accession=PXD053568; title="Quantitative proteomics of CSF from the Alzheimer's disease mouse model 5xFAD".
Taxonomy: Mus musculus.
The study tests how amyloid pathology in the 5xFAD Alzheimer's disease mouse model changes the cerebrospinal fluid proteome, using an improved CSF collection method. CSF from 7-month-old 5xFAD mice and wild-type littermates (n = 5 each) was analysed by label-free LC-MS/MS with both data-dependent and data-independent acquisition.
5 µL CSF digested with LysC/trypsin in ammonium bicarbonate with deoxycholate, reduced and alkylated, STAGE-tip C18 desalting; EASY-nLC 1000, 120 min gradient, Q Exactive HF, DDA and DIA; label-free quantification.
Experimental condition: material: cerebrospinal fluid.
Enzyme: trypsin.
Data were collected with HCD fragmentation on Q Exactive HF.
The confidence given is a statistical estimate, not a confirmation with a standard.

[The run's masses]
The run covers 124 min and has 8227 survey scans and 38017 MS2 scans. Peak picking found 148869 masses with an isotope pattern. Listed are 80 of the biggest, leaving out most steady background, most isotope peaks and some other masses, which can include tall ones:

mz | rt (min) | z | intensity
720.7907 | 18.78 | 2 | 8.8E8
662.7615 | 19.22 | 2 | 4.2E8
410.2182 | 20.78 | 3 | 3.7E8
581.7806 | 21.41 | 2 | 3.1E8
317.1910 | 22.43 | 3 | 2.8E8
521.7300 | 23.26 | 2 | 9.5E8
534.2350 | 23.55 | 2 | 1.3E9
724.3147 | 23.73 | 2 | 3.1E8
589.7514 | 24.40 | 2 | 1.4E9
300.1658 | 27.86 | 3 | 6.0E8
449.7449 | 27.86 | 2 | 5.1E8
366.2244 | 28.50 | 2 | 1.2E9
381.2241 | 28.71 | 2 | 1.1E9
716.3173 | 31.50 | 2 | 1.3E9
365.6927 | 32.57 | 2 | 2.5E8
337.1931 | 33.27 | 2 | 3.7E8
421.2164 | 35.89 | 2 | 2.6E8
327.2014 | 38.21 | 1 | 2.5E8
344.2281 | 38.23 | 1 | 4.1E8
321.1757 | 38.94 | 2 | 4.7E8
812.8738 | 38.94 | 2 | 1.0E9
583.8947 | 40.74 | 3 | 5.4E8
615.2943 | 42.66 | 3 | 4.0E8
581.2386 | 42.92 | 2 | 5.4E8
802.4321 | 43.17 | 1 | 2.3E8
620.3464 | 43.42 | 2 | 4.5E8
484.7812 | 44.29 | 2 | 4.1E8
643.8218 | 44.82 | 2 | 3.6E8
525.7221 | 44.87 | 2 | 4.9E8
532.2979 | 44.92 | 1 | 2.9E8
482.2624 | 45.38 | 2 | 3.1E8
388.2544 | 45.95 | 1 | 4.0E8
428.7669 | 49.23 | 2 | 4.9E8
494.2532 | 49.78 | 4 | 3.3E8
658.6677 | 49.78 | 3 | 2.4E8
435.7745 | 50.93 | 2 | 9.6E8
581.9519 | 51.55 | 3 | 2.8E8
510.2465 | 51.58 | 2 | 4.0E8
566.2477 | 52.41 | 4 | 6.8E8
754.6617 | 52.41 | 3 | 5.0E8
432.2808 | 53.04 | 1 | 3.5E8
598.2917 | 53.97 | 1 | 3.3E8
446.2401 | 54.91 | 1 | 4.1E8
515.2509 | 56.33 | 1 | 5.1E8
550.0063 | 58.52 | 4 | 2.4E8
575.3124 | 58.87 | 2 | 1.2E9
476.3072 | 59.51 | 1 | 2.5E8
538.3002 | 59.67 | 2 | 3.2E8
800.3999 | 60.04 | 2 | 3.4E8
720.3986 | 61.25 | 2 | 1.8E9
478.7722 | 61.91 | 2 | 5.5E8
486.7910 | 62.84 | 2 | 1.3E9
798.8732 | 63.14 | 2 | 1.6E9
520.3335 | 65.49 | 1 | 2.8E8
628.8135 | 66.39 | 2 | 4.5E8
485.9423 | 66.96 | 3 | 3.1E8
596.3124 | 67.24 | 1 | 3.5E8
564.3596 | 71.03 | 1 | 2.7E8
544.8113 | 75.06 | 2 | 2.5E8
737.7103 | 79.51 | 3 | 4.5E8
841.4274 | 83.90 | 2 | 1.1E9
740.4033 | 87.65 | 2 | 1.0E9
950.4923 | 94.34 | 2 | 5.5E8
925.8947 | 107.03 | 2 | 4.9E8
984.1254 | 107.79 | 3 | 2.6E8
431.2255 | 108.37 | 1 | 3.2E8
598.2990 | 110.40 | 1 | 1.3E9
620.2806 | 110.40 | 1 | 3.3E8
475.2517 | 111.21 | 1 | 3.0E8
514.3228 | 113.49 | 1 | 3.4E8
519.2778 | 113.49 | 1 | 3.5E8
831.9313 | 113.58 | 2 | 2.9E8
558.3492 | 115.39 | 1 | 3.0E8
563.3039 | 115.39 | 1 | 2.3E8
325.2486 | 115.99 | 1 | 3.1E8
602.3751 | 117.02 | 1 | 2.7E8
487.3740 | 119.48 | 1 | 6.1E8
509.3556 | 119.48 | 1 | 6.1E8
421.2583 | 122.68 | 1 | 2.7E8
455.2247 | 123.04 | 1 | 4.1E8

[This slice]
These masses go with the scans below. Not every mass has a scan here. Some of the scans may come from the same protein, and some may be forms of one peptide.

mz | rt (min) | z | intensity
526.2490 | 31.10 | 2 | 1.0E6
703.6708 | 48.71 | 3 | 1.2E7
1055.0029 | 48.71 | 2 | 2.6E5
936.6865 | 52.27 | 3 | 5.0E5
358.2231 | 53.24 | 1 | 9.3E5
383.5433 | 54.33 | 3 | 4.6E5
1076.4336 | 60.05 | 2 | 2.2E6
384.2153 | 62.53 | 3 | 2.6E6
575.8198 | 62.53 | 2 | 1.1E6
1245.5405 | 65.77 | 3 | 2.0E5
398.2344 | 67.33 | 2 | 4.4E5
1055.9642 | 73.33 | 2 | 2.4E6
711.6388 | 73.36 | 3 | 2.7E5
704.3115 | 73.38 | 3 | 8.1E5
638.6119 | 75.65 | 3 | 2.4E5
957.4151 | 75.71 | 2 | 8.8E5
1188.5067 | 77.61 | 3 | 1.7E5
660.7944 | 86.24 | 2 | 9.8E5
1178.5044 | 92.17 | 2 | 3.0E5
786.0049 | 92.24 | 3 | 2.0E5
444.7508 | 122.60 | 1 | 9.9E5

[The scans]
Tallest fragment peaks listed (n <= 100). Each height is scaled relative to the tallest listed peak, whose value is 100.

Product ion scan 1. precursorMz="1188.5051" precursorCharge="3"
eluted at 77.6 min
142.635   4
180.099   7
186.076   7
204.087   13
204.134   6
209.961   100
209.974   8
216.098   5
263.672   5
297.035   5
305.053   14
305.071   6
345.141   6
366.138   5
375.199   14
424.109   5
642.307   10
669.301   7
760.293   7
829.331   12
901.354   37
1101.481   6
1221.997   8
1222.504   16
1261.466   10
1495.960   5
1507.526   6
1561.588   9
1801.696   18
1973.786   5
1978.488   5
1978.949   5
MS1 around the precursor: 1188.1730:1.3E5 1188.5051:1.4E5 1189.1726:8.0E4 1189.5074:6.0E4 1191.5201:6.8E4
First choice: C(+57.02)SETGGSVVELPTVSQEPSGPSDSETDC(+57.02)MYGNGK at M+2
Confidence in the match: 55%
Other possibilities: none found
From: Plasminogen (Plg, P20918), if the peptide is right
Peak identities: y2 = 204.134, int(TGG) = 216.098, int(SQE) = 345.141, y4 = 375.199, int(PTVSQE) = 642.307, y6 = 669.301, b8-H2O = 760.293, y7 = 829.331, y17++ = 901.354, b11-H2O = 1101.481, y23++ = 1221.997, y23++ isotope = 1222.504, y11 = 1261.466, y17 = 1801.696

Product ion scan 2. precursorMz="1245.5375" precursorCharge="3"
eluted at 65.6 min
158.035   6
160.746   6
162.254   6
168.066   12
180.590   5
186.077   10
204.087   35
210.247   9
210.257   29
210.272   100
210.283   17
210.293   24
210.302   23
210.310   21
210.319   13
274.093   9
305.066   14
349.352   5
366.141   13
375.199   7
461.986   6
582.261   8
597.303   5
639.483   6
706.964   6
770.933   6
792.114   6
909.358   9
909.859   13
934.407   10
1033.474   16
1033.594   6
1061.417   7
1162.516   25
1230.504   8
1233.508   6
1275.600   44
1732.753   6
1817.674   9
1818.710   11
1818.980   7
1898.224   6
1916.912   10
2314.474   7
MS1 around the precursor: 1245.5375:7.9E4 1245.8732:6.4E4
First choice: RC(+57.02)SETGGSVVELPTVSQEPSGPSDSETDC(+57.02)M(+15.99)YGNGK at M+1
Confidence in the match: 60%
Other possibilities: none found
From: Plasminogen (Plg, P20918), if the peptide is right
Peak identities: b7-NH3++ = 366.141, y4 = 375.199, y17++ = 909.358, y17++ isotope = 909.859, b9 = 934.407, b10 = 1033.474, y9 = 1061.417, b11 = 1162.516, b12 = 1275.600, b18 = 1916.912

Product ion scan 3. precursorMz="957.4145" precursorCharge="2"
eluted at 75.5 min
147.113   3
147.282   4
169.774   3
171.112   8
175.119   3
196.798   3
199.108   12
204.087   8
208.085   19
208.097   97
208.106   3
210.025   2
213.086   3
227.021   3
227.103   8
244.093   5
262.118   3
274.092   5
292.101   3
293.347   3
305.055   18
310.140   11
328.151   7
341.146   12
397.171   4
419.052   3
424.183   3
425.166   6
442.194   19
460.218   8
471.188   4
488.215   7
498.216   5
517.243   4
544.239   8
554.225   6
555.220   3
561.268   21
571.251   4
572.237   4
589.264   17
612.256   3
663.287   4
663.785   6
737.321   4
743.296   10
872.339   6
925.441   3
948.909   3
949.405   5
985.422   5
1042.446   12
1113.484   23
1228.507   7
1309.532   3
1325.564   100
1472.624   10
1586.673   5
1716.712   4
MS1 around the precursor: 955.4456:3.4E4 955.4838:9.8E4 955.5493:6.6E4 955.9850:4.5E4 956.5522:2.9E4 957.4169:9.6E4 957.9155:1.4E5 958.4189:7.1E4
First choice: TPENFPDAGLEMNYC(+57.02)R
Confidence in the match: 99%
Other possibilities: none found
From: Plasminogen (Plg, P20918)
Peak identities: a2 = 171.112, y1 = 175.119, b2 = 199.108, int(PD) = 213.086, int(PE) = 227.103, int(EN) = 244.093, int(NF) = 262.118, b3-H2O = 310.140, b3 = 328.151, int(PEN) = 341.146, b4-H2O = 424.183, b4-NH3 = 425.166, b4 = 442.194, int(PENF) = 488.215, y3 = 498.216, a5 = 561.268, b5-H2O = 571.251, b5-NH3 = 572.237, b5 = 589.264, y4 = 612.256, y11++ = 663.287, y11++ isotope = 663.785, y5 = 743.296, y6 = 872.339, y7 = 985.422, y8 = 1042.446, y9 = 1113.484, y10 = 1228.507, y11 = 1325.564, y12 = 1472.624, y13 = 1586.673

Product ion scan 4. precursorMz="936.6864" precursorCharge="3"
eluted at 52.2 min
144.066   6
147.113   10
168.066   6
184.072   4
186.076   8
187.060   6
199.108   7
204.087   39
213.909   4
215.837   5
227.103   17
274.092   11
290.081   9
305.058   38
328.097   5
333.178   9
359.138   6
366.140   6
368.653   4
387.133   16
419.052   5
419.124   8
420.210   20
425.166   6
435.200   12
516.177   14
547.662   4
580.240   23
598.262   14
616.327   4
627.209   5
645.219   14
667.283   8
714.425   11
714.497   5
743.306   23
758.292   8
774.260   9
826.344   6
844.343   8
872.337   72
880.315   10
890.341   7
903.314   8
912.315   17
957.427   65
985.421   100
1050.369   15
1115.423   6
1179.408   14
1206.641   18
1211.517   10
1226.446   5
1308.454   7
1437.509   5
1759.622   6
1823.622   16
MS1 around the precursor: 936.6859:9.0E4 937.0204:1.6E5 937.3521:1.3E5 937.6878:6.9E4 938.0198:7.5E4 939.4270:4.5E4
First choice: RYDYC(+57.02)NIPEC(+57.02)EEEC(+57.02)M(+15.99)YC(+57.02)SGEK
Confidence in the match: 99%
Other possibilities: none found
From: Plasminogen (Plg, P20918)
Peak identities: y1 = 147.113, int(PE-CO) = 199.108, int(PE) = 227.103, int(EC(+57.02)) = 290.081, y3 = 333.178, int(PEC(+57.02)) = 387.133, int(EC(+57.02)E) = 419.124, y4 = 420.210, b3 = 435.200, int(PEC(+57.02)E) = 516.177, y5 = 580.240, b4 = 598.262, int(PEC(+57.02)EE) = 645.219, y6 = 743.306, b5 = 758.292, int(PEC(+57.02)EEE) = 774.260, y7-CH4SO = 826.344, a6 = 844.343, b6 = 872.337, y14-CH4SO++ = 880.315, y7 = 890.341, y14-H2O++ = 903.314, y14++ = 912.315, a7 = 957.427, b7 = 985.421, y8 = 1050.369, y9 = 1179.408, b9 = 1211.517, y10 = 1308.454, y11 = 1437.509, y14-CH4SO = 1759.622, y14 = 1823.622

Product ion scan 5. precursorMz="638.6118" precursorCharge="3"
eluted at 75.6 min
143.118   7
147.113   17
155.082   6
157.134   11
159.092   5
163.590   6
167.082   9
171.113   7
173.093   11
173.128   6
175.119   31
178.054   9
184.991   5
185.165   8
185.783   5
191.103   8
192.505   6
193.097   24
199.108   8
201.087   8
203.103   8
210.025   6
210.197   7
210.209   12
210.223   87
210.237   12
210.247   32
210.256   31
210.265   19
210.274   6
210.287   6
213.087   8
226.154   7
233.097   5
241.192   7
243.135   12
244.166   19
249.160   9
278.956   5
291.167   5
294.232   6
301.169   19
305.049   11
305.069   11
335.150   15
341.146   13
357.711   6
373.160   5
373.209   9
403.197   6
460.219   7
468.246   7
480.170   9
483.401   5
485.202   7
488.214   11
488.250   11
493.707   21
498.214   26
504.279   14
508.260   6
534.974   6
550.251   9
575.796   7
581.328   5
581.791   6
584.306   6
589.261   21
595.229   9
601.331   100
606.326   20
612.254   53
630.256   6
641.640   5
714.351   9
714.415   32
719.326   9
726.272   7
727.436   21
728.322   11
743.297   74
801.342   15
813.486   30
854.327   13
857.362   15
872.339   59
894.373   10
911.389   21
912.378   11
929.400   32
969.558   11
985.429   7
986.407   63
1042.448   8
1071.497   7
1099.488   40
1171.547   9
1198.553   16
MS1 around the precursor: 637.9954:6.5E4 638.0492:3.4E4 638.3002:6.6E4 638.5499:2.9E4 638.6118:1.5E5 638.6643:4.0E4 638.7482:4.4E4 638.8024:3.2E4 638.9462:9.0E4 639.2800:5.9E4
The same neutral mass as scan 3, in a different charge state and at about the same time. Shared peaks include that scan's b5, y1, y3, y4, y5, y6, y7 and y8.
First choice: TPENFPDAGLEMNYC(+57.02)R
Confidence in the match: 99%
Other possibilities: none found
From: Plasminogen (Plg, P20918)
Peak identities: a2 = 171.113, y1 = 175.119, b2 = 199.108, y2 = 335.150, int(PEN) = 341.146, int(PENF) = 488.214, y3 = 498.214, b5 = 589.261, y4-NH3 = 595.229, y4 = 612.254, y5-NH3 = 726.272, y5 = 743.297, b7 = 801.342, y6-H2O = 854.327, y6 = 872.339, b9-H2O = 911.389, b9-NH3 = 912.378, b9 = 929.400, y7 = 985.429, y8 = 1042.448

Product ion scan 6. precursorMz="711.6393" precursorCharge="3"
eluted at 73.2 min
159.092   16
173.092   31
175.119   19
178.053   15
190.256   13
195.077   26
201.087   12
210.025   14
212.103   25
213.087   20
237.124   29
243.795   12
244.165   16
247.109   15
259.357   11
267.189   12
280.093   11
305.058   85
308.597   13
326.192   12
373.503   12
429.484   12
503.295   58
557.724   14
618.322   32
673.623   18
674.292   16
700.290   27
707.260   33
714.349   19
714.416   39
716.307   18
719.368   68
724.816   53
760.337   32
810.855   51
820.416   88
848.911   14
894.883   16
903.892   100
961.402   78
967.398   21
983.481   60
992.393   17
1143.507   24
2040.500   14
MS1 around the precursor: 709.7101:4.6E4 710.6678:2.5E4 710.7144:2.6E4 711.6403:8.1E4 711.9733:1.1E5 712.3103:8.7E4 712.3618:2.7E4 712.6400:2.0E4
First choice: unknown

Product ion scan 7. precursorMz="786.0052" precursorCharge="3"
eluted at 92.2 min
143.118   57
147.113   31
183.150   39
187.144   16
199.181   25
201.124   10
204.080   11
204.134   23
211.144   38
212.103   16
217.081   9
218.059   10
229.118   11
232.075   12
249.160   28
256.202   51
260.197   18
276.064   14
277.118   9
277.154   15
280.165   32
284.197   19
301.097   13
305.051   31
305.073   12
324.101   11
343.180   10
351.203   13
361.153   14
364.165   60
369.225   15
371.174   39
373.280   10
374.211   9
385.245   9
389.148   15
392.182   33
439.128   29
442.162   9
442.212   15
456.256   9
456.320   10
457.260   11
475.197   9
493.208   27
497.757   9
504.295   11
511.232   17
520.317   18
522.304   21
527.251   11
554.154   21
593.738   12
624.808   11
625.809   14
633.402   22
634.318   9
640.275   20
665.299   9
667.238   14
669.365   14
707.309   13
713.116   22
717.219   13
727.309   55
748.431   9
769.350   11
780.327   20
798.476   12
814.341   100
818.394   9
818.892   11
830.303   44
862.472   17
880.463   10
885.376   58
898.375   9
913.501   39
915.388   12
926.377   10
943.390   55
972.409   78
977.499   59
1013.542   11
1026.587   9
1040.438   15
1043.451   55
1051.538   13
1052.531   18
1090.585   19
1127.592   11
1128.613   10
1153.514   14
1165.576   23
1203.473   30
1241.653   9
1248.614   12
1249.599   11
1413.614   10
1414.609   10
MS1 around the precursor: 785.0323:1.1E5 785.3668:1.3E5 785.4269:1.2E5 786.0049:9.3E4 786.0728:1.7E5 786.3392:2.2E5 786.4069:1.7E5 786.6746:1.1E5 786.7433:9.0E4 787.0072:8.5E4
First choice: LYDYC(+57.02)DIPLC(+57.02)ASASSFEC(+57.02)GK
Confidence in the match: 99%
Other possibilities: none found
From: Plasminogen (Plg, P20918)
Peak identities: y1 = 147.113, y2 = 204.134, a2 = 249.160, b2 = 277.154, y3 = 364.165, int(PLC(+57.02)) = 371.174, int(C(+57.02)DI) = 389.148, b3 = 392.182, int(DYC(+57.02)) = 439.128, int(YDY) = 442.162, int(PLC(+57.02)A) = 442.212, y4-H2O = 475.197, y4 = 493.208, int(DYC(+57.02)D) = 554.154, y5 = 640.275, y13++ = 707.309, y6 = 727.309, parent-NH3+++ = 780.327, y7 = 814.341, b6 = 830.303, y8 = 885.376, a7 = 915.388, b7 = 943.390, y9 = 972.409, b8 = 1040.438, y10 = 1043.451, b9 = 1153.514, y11 = 1203.473, y13 = 1413.614, y13 isotope = 1414.609

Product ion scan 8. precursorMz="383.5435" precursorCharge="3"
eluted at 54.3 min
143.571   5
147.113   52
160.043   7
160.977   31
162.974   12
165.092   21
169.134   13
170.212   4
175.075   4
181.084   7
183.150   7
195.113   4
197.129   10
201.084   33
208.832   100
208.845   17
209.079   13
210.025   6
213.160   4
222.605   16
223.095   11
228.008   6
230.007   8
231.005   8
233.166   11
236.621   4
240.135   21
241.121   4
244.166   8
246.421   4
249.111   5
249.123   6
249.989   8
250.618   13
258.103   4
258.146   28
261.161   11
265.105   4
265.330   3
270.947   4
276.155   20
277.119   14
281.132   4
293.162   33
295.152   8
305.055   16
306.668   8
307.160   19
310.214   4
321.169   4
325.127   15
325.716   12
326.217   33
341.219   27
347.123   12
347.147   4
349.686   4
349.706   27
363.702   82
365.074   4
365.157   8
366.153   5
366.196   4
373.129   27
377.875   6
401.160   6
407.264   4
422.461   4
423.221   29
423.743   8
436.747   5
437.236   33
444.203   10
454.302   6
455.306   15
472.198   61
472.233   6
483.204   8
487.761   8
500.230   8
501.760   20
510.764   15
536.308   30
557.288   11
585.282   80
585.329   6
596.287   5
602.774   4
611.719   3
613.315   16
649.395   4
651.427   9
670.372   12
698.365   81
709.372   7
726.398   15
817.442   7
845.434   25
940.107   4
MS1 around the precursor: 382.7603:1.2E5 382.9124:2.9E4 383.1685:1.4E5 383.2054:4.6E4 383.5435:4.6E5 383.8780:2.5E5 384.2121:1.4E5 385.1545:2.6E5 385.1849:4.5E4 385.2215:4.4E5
First choice: M(+15.99)RD(-18.01)VILFEK
Confidence in the match: 85%
Other possibilities: none found
From: Plasminogen (Plg, P20918)
Peak identities: b2-H2O++ = 143.571, y1 = 147.113, b3++ = 201.084, b4++ = 250.618, y2-H2O = 258.146, y2 = 276.155, b5++ = 307.160, b6++ = 363.702, b3 = 401.160, y3 = 423.221, b7++ = 437.236, a4 = 472.233, b4-NH3 = 483.204, b4 = 500.230, b8++ = 501.760, y4 = 536.308, b5-NH3 = 596.287, b5 = 613.315, y5 = 649.395, b6-NH3 = 709.372, b6 = 726.398

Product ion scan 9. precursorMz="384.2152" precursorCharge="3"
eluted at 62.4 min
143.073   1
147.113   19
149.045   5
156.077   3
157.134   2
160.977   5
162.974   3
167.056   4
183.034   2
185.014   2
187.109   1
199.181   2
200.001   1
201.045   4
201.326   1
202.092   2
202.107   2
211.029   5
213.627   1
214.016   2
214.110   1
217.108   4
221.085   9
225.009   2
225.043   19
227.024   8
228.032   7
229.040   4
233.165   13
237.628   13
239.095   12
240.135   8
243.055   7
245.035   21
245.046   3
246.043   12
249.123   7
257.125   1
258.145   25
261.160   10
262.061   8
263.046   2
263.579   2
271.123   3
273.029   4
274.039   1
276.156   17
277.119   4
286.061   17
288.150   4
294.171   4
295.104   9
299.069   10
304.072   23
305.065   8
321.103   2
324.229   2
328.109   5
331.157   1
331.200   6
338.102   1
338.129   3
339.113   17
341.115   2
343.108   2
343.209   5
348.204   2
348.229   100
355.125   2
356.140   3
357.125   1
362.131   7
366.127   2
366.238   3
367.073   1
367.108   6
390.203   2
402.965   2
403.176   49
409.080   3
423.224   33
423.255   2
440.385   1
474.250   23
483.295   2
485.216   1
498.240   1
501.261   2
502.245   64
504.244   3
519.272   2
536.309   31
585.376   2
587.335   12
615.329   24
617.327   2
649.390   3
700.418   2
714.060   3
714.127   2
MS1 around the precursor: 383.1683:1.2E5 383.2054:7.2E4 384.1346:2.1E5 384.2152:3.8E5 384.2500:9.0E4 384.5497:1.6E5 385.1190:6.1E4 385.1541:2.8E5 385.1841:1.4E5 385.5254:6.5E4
Compared with scan 8, this peptide measures about 2.02 Da heavier. Recurring here: that scan's y1, y2, y3, y4 and y5. Moved by the same mass, divided by the ion's charge: scan 8's b3 to 403.176, b3++ to 202.092, b4 to 502.245, b5 to 615.329.
First choice: MRDVILFEK
Confidence in the match: 99%
Other possibilities: none found
From: Plasminogen (Plg, P20918)
Peak identities: y1 = 147.113, b3++ = 202.092, y2-H2O = 258.145, b2-NH3 = 271.123, y2 = 276.156, b2 = 288.150, int(LFE) = 390.203, b3 = 403.176, y3 = 423.224, a4 = 474.250, b4-NH3 = 485.216, b4 = 502.245, y4 = 536.309, a5 = 587.335, b5 = 615.329, y5 = 649.390

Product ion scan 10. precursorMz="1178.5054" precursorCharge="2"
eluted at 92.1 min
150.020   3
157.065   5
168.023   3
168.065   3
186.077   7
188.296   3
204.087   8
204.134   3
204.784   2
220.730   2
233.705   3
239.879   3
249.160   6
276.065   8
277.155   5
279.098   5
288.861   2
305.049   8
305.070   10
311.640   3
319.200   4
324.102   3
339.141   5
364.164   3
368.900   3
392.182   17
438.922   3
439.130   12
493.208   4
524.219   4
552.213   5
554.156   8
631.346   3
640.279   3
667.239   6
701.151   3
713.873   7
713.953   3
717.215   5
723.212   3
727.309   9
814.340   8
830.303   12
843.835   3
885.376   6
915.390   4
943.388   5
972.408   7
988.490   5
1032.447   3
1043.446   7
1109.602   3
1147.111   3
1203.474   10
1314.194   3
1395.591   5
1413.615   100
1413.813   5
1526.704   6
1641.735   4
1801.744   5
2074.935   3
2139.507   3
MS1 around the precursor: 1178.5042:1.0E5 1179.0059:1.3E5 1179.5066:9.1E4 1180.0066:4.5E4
The same neutral mass as scan 7, in a different charge state and at about the same time. Shared peaks include that scan's y5, y6, y7, y8, y9, y10, y11 and y13.
First choice: LYDYC(+57.02)DIPLC(+57.02)ASASSFEC(+57.02)GK
Confidence in the match: 99%
Other possibilities: none found
From: Plasminogen (Plg, P20918)
Peak identities: y2 = 204.134, a2 = 249.160, int(C(+57.02)D) = 276.065, b2 = 277.155, int(YD) = 279.098, int(YC(+57.02)) = 324.102, y3 = 364.164, b3 = 392.182, int(DYC(+57.02)) = 439.130, y4 = 493.208, int(YC(+57.02)DI) = 552.213, int(DYC(+57.02)D) = 554.156, y5 = 640.279, y6 = 727.309, y7 = 814.340, b6 = 830.303, y8 = 885.376, a7 = 915.390, b7 = 943.388, y9 = 972.408, y10 = 1043.446, y11 = 1203.474, y13-H2O = 1395.591, y13 = 1413.615, y14 = 1526.704, y15 = 1641.735, y16 = 1801.744

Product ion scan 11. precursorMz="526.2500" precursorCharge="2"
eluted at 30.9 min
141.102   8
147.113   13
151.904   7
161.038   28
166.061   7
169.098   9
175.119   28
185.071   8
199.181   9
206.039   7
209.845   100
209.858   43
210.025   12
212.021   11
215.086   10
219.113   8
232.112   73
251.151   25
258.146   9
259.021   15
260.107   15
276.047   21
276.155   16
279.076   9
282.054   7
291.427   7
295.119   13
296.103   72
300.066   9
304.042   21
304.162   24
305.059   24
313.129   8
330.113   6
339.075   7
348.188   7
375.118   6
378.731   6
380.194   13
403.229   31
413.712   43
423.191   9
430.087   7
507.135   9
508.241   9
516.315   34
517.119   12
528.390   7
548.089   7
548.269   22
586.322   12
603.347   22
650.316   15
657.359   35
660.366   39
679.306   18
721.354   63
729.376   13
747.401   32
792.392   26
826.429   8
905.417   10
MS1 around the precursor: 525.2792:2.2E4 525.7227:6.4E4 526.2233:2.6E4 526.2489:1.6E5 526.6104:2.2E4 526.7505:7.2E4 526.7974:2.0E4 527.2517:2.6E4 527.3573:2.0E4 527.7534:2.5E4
First choice: C(+57.02)VIMAENSK
Confidence in the match: 80%
Other possibilities: none found
From: Plasminogen (Plg, P20918), if the peptide is right
Peak identities: y1 = 147.113, a2 = 232.112, b2 = 260.107, y3 = 348.188, y5 = 548.269, y6 = 679.306, y7 = 792.392

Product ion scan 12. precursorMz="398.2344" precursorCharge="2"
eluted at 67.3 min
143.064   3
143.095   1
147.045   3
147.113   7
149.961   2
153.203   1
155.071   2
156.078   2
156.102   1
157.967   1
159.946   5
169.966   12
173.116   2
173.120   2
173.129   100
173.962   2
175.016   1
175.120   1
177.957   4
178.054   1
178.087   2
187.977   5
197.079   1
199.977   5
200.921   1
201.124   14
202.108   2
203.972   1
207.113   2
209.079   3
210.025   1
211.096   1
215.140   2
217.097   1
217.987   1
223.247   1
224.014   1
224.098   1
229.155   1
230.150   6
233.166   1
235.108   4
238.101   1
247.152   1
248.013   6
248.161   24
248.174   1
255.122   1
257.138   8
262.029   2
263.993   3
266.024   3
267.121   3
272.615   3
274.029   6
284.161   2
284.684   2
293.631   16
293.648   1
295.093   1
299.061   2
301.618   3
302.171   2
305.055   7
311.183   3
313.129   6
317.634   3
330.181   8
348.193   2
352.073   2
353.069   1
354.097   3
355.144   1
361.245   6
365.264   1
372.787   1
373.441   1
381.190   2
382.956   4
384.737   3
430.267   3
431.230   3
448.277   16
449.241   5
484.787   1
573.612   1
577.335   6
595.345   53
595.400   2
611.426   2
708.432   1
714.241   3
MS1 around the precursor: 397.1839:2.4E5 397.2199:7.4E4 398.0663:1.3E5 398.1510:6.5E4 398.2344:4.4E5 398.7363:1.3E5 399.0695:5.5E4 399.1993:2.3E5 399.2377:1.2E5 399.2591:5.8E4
First choice: SLFSLTK
Confidence in the match: 99%
Other possibilities: none found
From: Plasminogen (Plg, P20918)
Peak identities: y1 = 147.113, a2 = 173.129, b2 = 201.124, int(FS-CO) = 207.113, int(LT) = 215.140, int(FS-H2O) = 217.097, y2-H2O = 230.150, int(FS) = 235.108, y2 = 248.161, int(SLT-H2O) = 284.161, int(SLT) = 302.171, b3-H2O = 330.181, b3 = 348.193, y3 = 361.245, y4-H2O = 430.267, y4 = 448.277, int(FSLT) = 449.241, y5-H2O = 577.335, y5 = 595.345, y6 = 708.432

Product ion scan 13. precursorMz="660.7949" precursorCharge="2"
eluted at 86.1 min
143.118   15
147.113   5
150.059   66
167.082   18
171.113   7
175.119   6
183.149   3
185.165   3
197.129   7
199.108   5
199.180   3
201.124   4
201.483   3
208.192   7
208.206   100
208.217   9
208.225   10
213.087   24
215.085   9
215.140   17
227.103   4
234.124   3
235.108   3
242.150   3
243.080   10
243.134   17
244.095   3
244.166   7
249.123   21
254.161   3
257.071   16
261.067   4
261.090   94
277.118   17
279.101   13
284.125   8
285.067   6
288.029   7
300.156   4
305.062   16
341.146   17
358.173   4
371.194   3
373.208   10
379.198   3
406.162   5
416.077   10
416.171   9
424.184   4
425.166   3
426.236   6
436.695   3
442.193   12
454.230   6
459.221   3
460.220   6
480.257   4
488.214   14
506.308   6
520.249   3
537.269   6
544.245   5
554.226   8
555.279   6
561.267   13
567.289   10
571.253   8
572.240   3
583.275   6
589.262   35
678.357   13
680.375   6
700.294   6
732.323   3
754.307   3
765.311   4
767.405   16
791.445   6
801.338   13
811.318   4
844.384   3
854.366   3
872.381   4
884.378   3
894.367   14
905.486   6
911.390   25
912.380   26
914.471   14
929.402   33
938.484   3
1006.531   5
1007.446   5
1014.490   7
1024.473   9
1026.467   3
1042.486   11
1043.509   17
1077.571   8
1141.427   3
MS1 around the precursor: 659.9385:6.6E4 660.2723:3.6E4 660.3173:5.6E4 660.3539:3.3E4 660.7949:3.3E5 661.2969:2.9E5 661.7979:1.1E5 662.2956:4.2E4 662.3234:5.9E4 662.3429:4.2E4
Relative to scan 5, the neutral mass is about 593.24 Da lighter. Shared peaks include that scan's b2, b5, b7 and b9. Shifted by that mass: scan 5's y5 to 150.059 (y1 here), y6 to 279.101 (y2 here).
First choice: TPENFPDAGLEM
Confidence in the match: 99%
Other possibilities: none found
From: Plasminogen (Plg, P20918)
Peak identities: y1 = 150.059, a2 = 171.113, b2 = 199.108, int(AGL) = 242.150, int(DAG) = 244.095, y2-H2O = 261.090, y2 = 279.101, int(PDA) = 284.125, a3 = 300.156, int(PEN) = 341.146, int(AGLE) = 371.194, b4-H2O = 424.184, b4-NH3 = 425.166, b4 = 442.193, int(PDAGL) = 454.230, int(PENF) = 488.214, y5 = 520.249, a5 = 561.267, b5-H2O = 571.253, b5-NH3 = 572.240, int(PDAGLE) = 583.275, b5 = 589.262, int(PENFPD) = 700.294, y7 = 732.323, b7 = 801.338, a8 = 844.384, b8-H2O = 854.366, b8 = 872.381, b9-H2O = 911.390, b9-NH3 = 912.380, b9 = 929.402, a10 = 1014.490, b10-H2O = 1024.473, b10 = 1042.486

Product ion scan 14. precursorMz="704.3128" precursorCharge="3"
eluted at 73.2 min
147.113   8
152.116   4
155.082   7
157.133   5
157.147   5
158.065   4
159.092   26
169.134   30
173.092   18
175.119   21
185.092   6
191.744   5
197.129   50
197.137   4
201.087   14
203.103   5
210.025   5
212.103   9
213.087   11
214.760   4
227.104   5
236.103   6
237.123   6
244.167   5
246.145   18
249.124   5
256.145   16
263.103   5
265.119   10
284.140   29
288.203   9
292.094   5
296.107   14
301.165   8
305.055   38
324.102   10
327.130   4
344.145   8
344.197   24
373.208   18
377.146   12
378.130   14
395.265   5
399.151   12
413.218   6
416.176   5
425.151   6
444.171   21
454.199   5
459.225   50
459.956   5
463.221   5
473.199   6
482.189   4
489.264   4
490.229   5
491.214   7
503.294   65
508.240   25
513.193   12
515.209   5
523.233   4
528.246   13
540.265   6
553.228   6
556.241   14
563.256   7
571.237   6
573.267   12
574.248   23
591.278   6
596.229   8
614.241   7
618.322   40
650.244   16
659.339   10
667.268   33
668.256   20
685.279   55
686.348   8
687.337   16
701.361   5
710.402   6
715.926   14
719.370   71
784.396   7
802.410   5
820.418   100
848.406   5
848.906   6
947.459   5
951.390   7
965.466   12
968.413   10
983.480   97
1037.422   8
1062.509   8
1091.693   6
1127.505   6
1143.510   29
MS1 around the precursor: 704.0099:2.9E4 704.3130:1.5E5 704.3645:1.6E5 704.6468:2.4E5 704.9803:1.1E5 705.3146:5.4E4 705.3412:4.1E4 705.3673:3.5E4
First choice: NPDGETAPWC(+57.02)YTTDSQLR
Confidence in the match: 99%
Other possibilities: none found
From: Plasminogen (Plg, P20918)
Peak identities: int(TA-H2O) = 155.082, immonium W = 159.092, int(TA) = 173.092, y1 = 175.119, int(PD-CO) = 185.092, int(TT) = 203.103, b2 = 212.103, int(PD) = 213.087, int(YT-CO) = 237.123, int(PW-CO) = 256.145, int(YT) = 265.119, int(PW) = 284.140, y2 = 288.203, int(C(+57.02)Y-CO) = 296.107, int(C(+57.02)Y) = 324.102, b3 = 327.130, int(PDGE) = 399.151, int(C(+57.02)YT) = 425.151, int(PWC(+57.02)) = 444.171, y4 = 503.294, b5 = 513.193, int(APWC(+57.02)) = 515.209, y9-H2O++ = 563.256, int(PDGETA) = 571.237, b6-H2O = 596.229, b6 = 614.241, y5 = 618.322, b7-H2O = 667.268, b7-NH3 = 668.256, b7 = 685.279, y6-H2O = 701.361, y6 = 719.370, y7-H2O = 802.410, y7 = 820.418, b9-NH3 = 951.390, y8-H2O = 965.466, b9 = 968.413, y8 = 983.480, y9 = 1143.510

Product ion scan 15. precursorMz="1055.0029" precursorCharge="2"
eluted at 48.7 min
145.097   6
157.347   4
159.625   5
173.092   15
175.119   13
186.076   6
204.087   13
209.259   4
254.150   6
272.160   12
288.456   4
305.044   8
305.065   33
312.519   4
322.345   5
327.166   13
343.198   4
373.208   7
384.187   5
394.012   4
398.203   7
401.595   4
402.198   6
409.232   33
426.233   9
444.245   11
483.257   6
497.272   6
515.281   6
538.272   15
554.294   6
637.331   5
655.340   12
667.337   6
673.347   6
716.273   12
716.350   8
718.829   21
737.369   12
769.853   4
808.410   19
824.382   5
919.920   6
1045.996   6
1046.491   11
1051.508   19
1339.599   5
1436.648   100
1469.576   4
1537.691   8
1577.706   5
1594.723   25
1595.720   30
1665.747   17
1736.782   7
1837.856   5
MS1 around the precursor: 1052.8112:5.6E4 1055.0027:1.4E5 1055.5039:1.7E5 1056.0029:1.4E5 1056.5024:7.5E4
First choice: TAVTAAGTPC(+57.02)QGWAAQEPHR
Confidence in the match: 99%
Other possibilities: none found
From: Plasminogen (Plg, P20918)
Peak identities: a2 = 145.097, b2 = 173.092, y1 = 175.119, b3-H2O = 254.150, b3 = 272.160, int(AGTP) = 327.166, int(AVTA) = 343.198, b4 = 373.208, y3 = 409.232, b5-H2O = 426.233, b5 = 444.245, b6-H2O = 497.272, b6 = 515.281, y4 = 538.272, b7-H2O = 554.294, b8-H2O = 655.340, b8 = 673.347, y12++ = 718.829, y6 = 737.369, y7 = 808.410, y15-H2O++ = 824.382, parent-H2O++ = 1045.996, parent-NH3++ = 1046.491, y9 = 1051.508, y11 = 1339.599, y12 = 1436.648, y13 = 1537.691, y14-NH3 = 1577.706, y14 = 1594.723, y14 isotope = 1595.720, y15 = 1665.747, y16 = 1736.782, y17 = 1837.856

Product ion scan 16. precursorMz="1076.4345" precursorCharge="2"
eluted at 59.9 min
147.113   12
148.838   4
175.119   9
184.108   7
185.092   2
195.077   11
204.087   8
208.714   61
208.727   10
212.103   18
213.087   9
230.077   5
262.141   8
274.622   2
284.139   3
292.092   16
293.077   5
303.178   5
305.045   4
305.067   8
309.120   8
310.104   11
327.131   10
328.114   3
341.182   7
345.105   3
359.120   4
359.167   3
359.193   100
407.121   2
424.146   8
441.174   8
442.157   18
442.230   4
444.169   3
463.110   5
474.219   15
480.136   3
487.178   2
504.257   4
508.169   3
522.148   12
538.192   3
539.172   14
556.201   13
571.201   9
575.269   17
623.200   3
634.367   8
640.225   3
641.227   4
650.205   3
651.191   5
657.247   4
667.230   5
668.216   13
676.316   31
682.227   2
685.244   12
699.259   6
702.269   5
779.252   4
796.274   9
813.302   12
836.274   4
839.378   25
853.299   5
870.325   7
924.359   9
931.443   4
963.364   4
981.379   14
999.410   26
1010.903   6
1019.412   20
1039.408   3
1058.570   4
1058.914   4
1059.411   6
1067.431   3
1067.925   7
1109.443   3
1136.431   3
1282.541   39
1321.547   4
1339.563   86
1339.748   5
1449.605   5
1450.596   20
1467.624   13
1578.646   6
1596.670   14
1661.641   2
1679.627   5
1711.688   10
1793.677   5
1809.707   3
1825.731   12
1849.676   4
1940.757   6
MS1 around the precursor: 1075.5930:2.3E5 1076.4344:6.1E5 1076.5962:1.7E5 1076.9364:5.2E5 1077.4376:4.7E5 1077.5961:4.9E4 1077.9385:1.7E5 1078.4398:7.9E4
First choice: NPDNDEQGPWC(+57.02)YTTDPDK
Confidence in the match: 99%
Other possibilities: none found
From: Plasminogen (Plg, P20918)
Peak identities: y1 = 147.113, a2 = 184.108, int(PD-CO) = 185.092, b2-NH3 = 195.077, b2 = 212.103, int(PD) = 213.087, int(DN) = 230.077, y2 = 262.141, int(PW) = 284.139, b3-H2O = 309.120, b3-NH3 = 310.104, b3 = 327.131, int(DPD) = 328.114, y3-H2O = 341.182, int(DND) = 345.105, int(NDE) = 359.120, y3 = 359.193, b4-NH3 = 424.146, b4 = 441.174, int(PDND) = 442.157, int(PWC(+57.02)) = 444.169, y4 = 474.219, int(NDEQ) = 487.178, b5-H2O = 538.192, b5-NH3 = 539.172, b5 = 556.201, int(PDNDE) = 571.201, y5 = 575.269, a6 = 657.247, b6-H2O = 667.230, b6-NH3 = 668.216, y6 = 676.316, b6 = 685.244, int(PDNDEQ) = 699.259, b7-NH3 = 796.274, b7 = 813.302, y7 = 839.378, b8-NH3 = 853.299, b8 = 870.325, y8 = 999.410, y17-NH3++ = 1010.903, y17++ = 1019.412, parent-H2O++ = 1067.431, parent-NH3++ = 1067.925, b10-NH3 = 1136.431, y10 = 1282.541, y11-H2O = 1321.547, y11 = 1339.563, y12-H2O = 1449.605, y12-NH3 = 1450.596, y12 = 1467.624, y13-H2O = 1578.646, y13 = 1596.670, y14 = 1711.688, b15 = 1793.677, y15 = 1825.731, y16 = 1940.757

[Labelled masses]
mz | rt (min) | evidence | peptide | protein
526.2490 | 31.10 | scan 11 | C(+57.02)VIMAENSK (uncertain) | Plg, if the peptide is right
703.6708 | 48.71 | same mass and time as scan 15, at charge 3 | TAVTAAGTPC(+57.02)QGWAAQEPHR | Plg
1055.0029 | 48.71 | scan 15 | TAVTAAGTPC(+57.02)QGWAAQEPHR | Plg
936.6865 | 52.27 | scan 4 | RYDYC(+57.02)NIPEC(+57.02)EEEC(+57.02)M(+15.99)YC(+57.02)SGEK | Plg
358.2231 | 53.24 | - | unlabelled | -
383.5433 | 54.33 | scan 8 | M(+15.99)RD(-18.01)VILFEK | Plg
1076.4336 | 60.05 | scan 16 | NPDNDEQGPWC(+57.02)YTTDPDK | Plg
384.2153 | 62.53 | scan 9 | MRDVILFEK | Plg
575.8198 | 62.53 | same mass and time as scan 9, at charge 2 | MRDVILFEK | Plg
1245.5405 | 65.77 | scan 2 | RC(+57.02)SETGGSVVELPTVSQEPSGPSDSETDC(+57.02)M(+15.99)YGNGK at M+1 (uncertain) | Plg, if the peptide is right
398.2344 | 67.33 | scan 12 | SLFSLTK | Plg
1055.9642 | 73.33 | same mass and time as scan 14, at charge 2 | NPDGETAPWC(+57.02)YTTDSQLR | Plg
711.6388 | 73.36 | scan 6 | unlabelled | -
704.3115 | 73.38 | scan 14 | NPDGETAPWC(+57.02)YTTDSQLR | Plg
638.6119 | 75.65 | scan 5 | TPENFPDAGLEMNYC(+57.02)R | Plg
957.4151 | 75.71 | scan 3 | TPENFPDAGLEMNYC(+57.02)R | Plg
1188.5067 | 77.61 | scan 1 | C(+57.02)SETGGSVVELPTVSQEPSGPSDSETDC(+57.02)MYGNGK at M+2 (uncertain) | Plg, if the peptide is right
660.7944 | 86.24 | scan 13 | TPENFPDAGLEM | Plg
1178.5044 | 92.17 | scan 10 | LYDYC(+57.02)DIPLC(+57.02)ASASSFEC(+57.02)GK | Plg
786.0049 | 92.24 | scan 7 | LYDYC(+57.02)DIPLC(+57.02)ASASSFEC(+57.02)GK | Plg
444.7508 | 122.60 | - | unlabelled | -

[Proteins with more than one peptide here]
- Scans 3, 4, 5, 7, 8, 9, 10, 12, 13, 14, 15 and 16: 9 peptides of Plasminogen (Plg, P20918). These scans cover residues 32-38, 88-96, 154-192, 326-343, 412-427, 493-512 and 551-570 of its 812 residues. Scans 1, 2 and 11 may belong here too.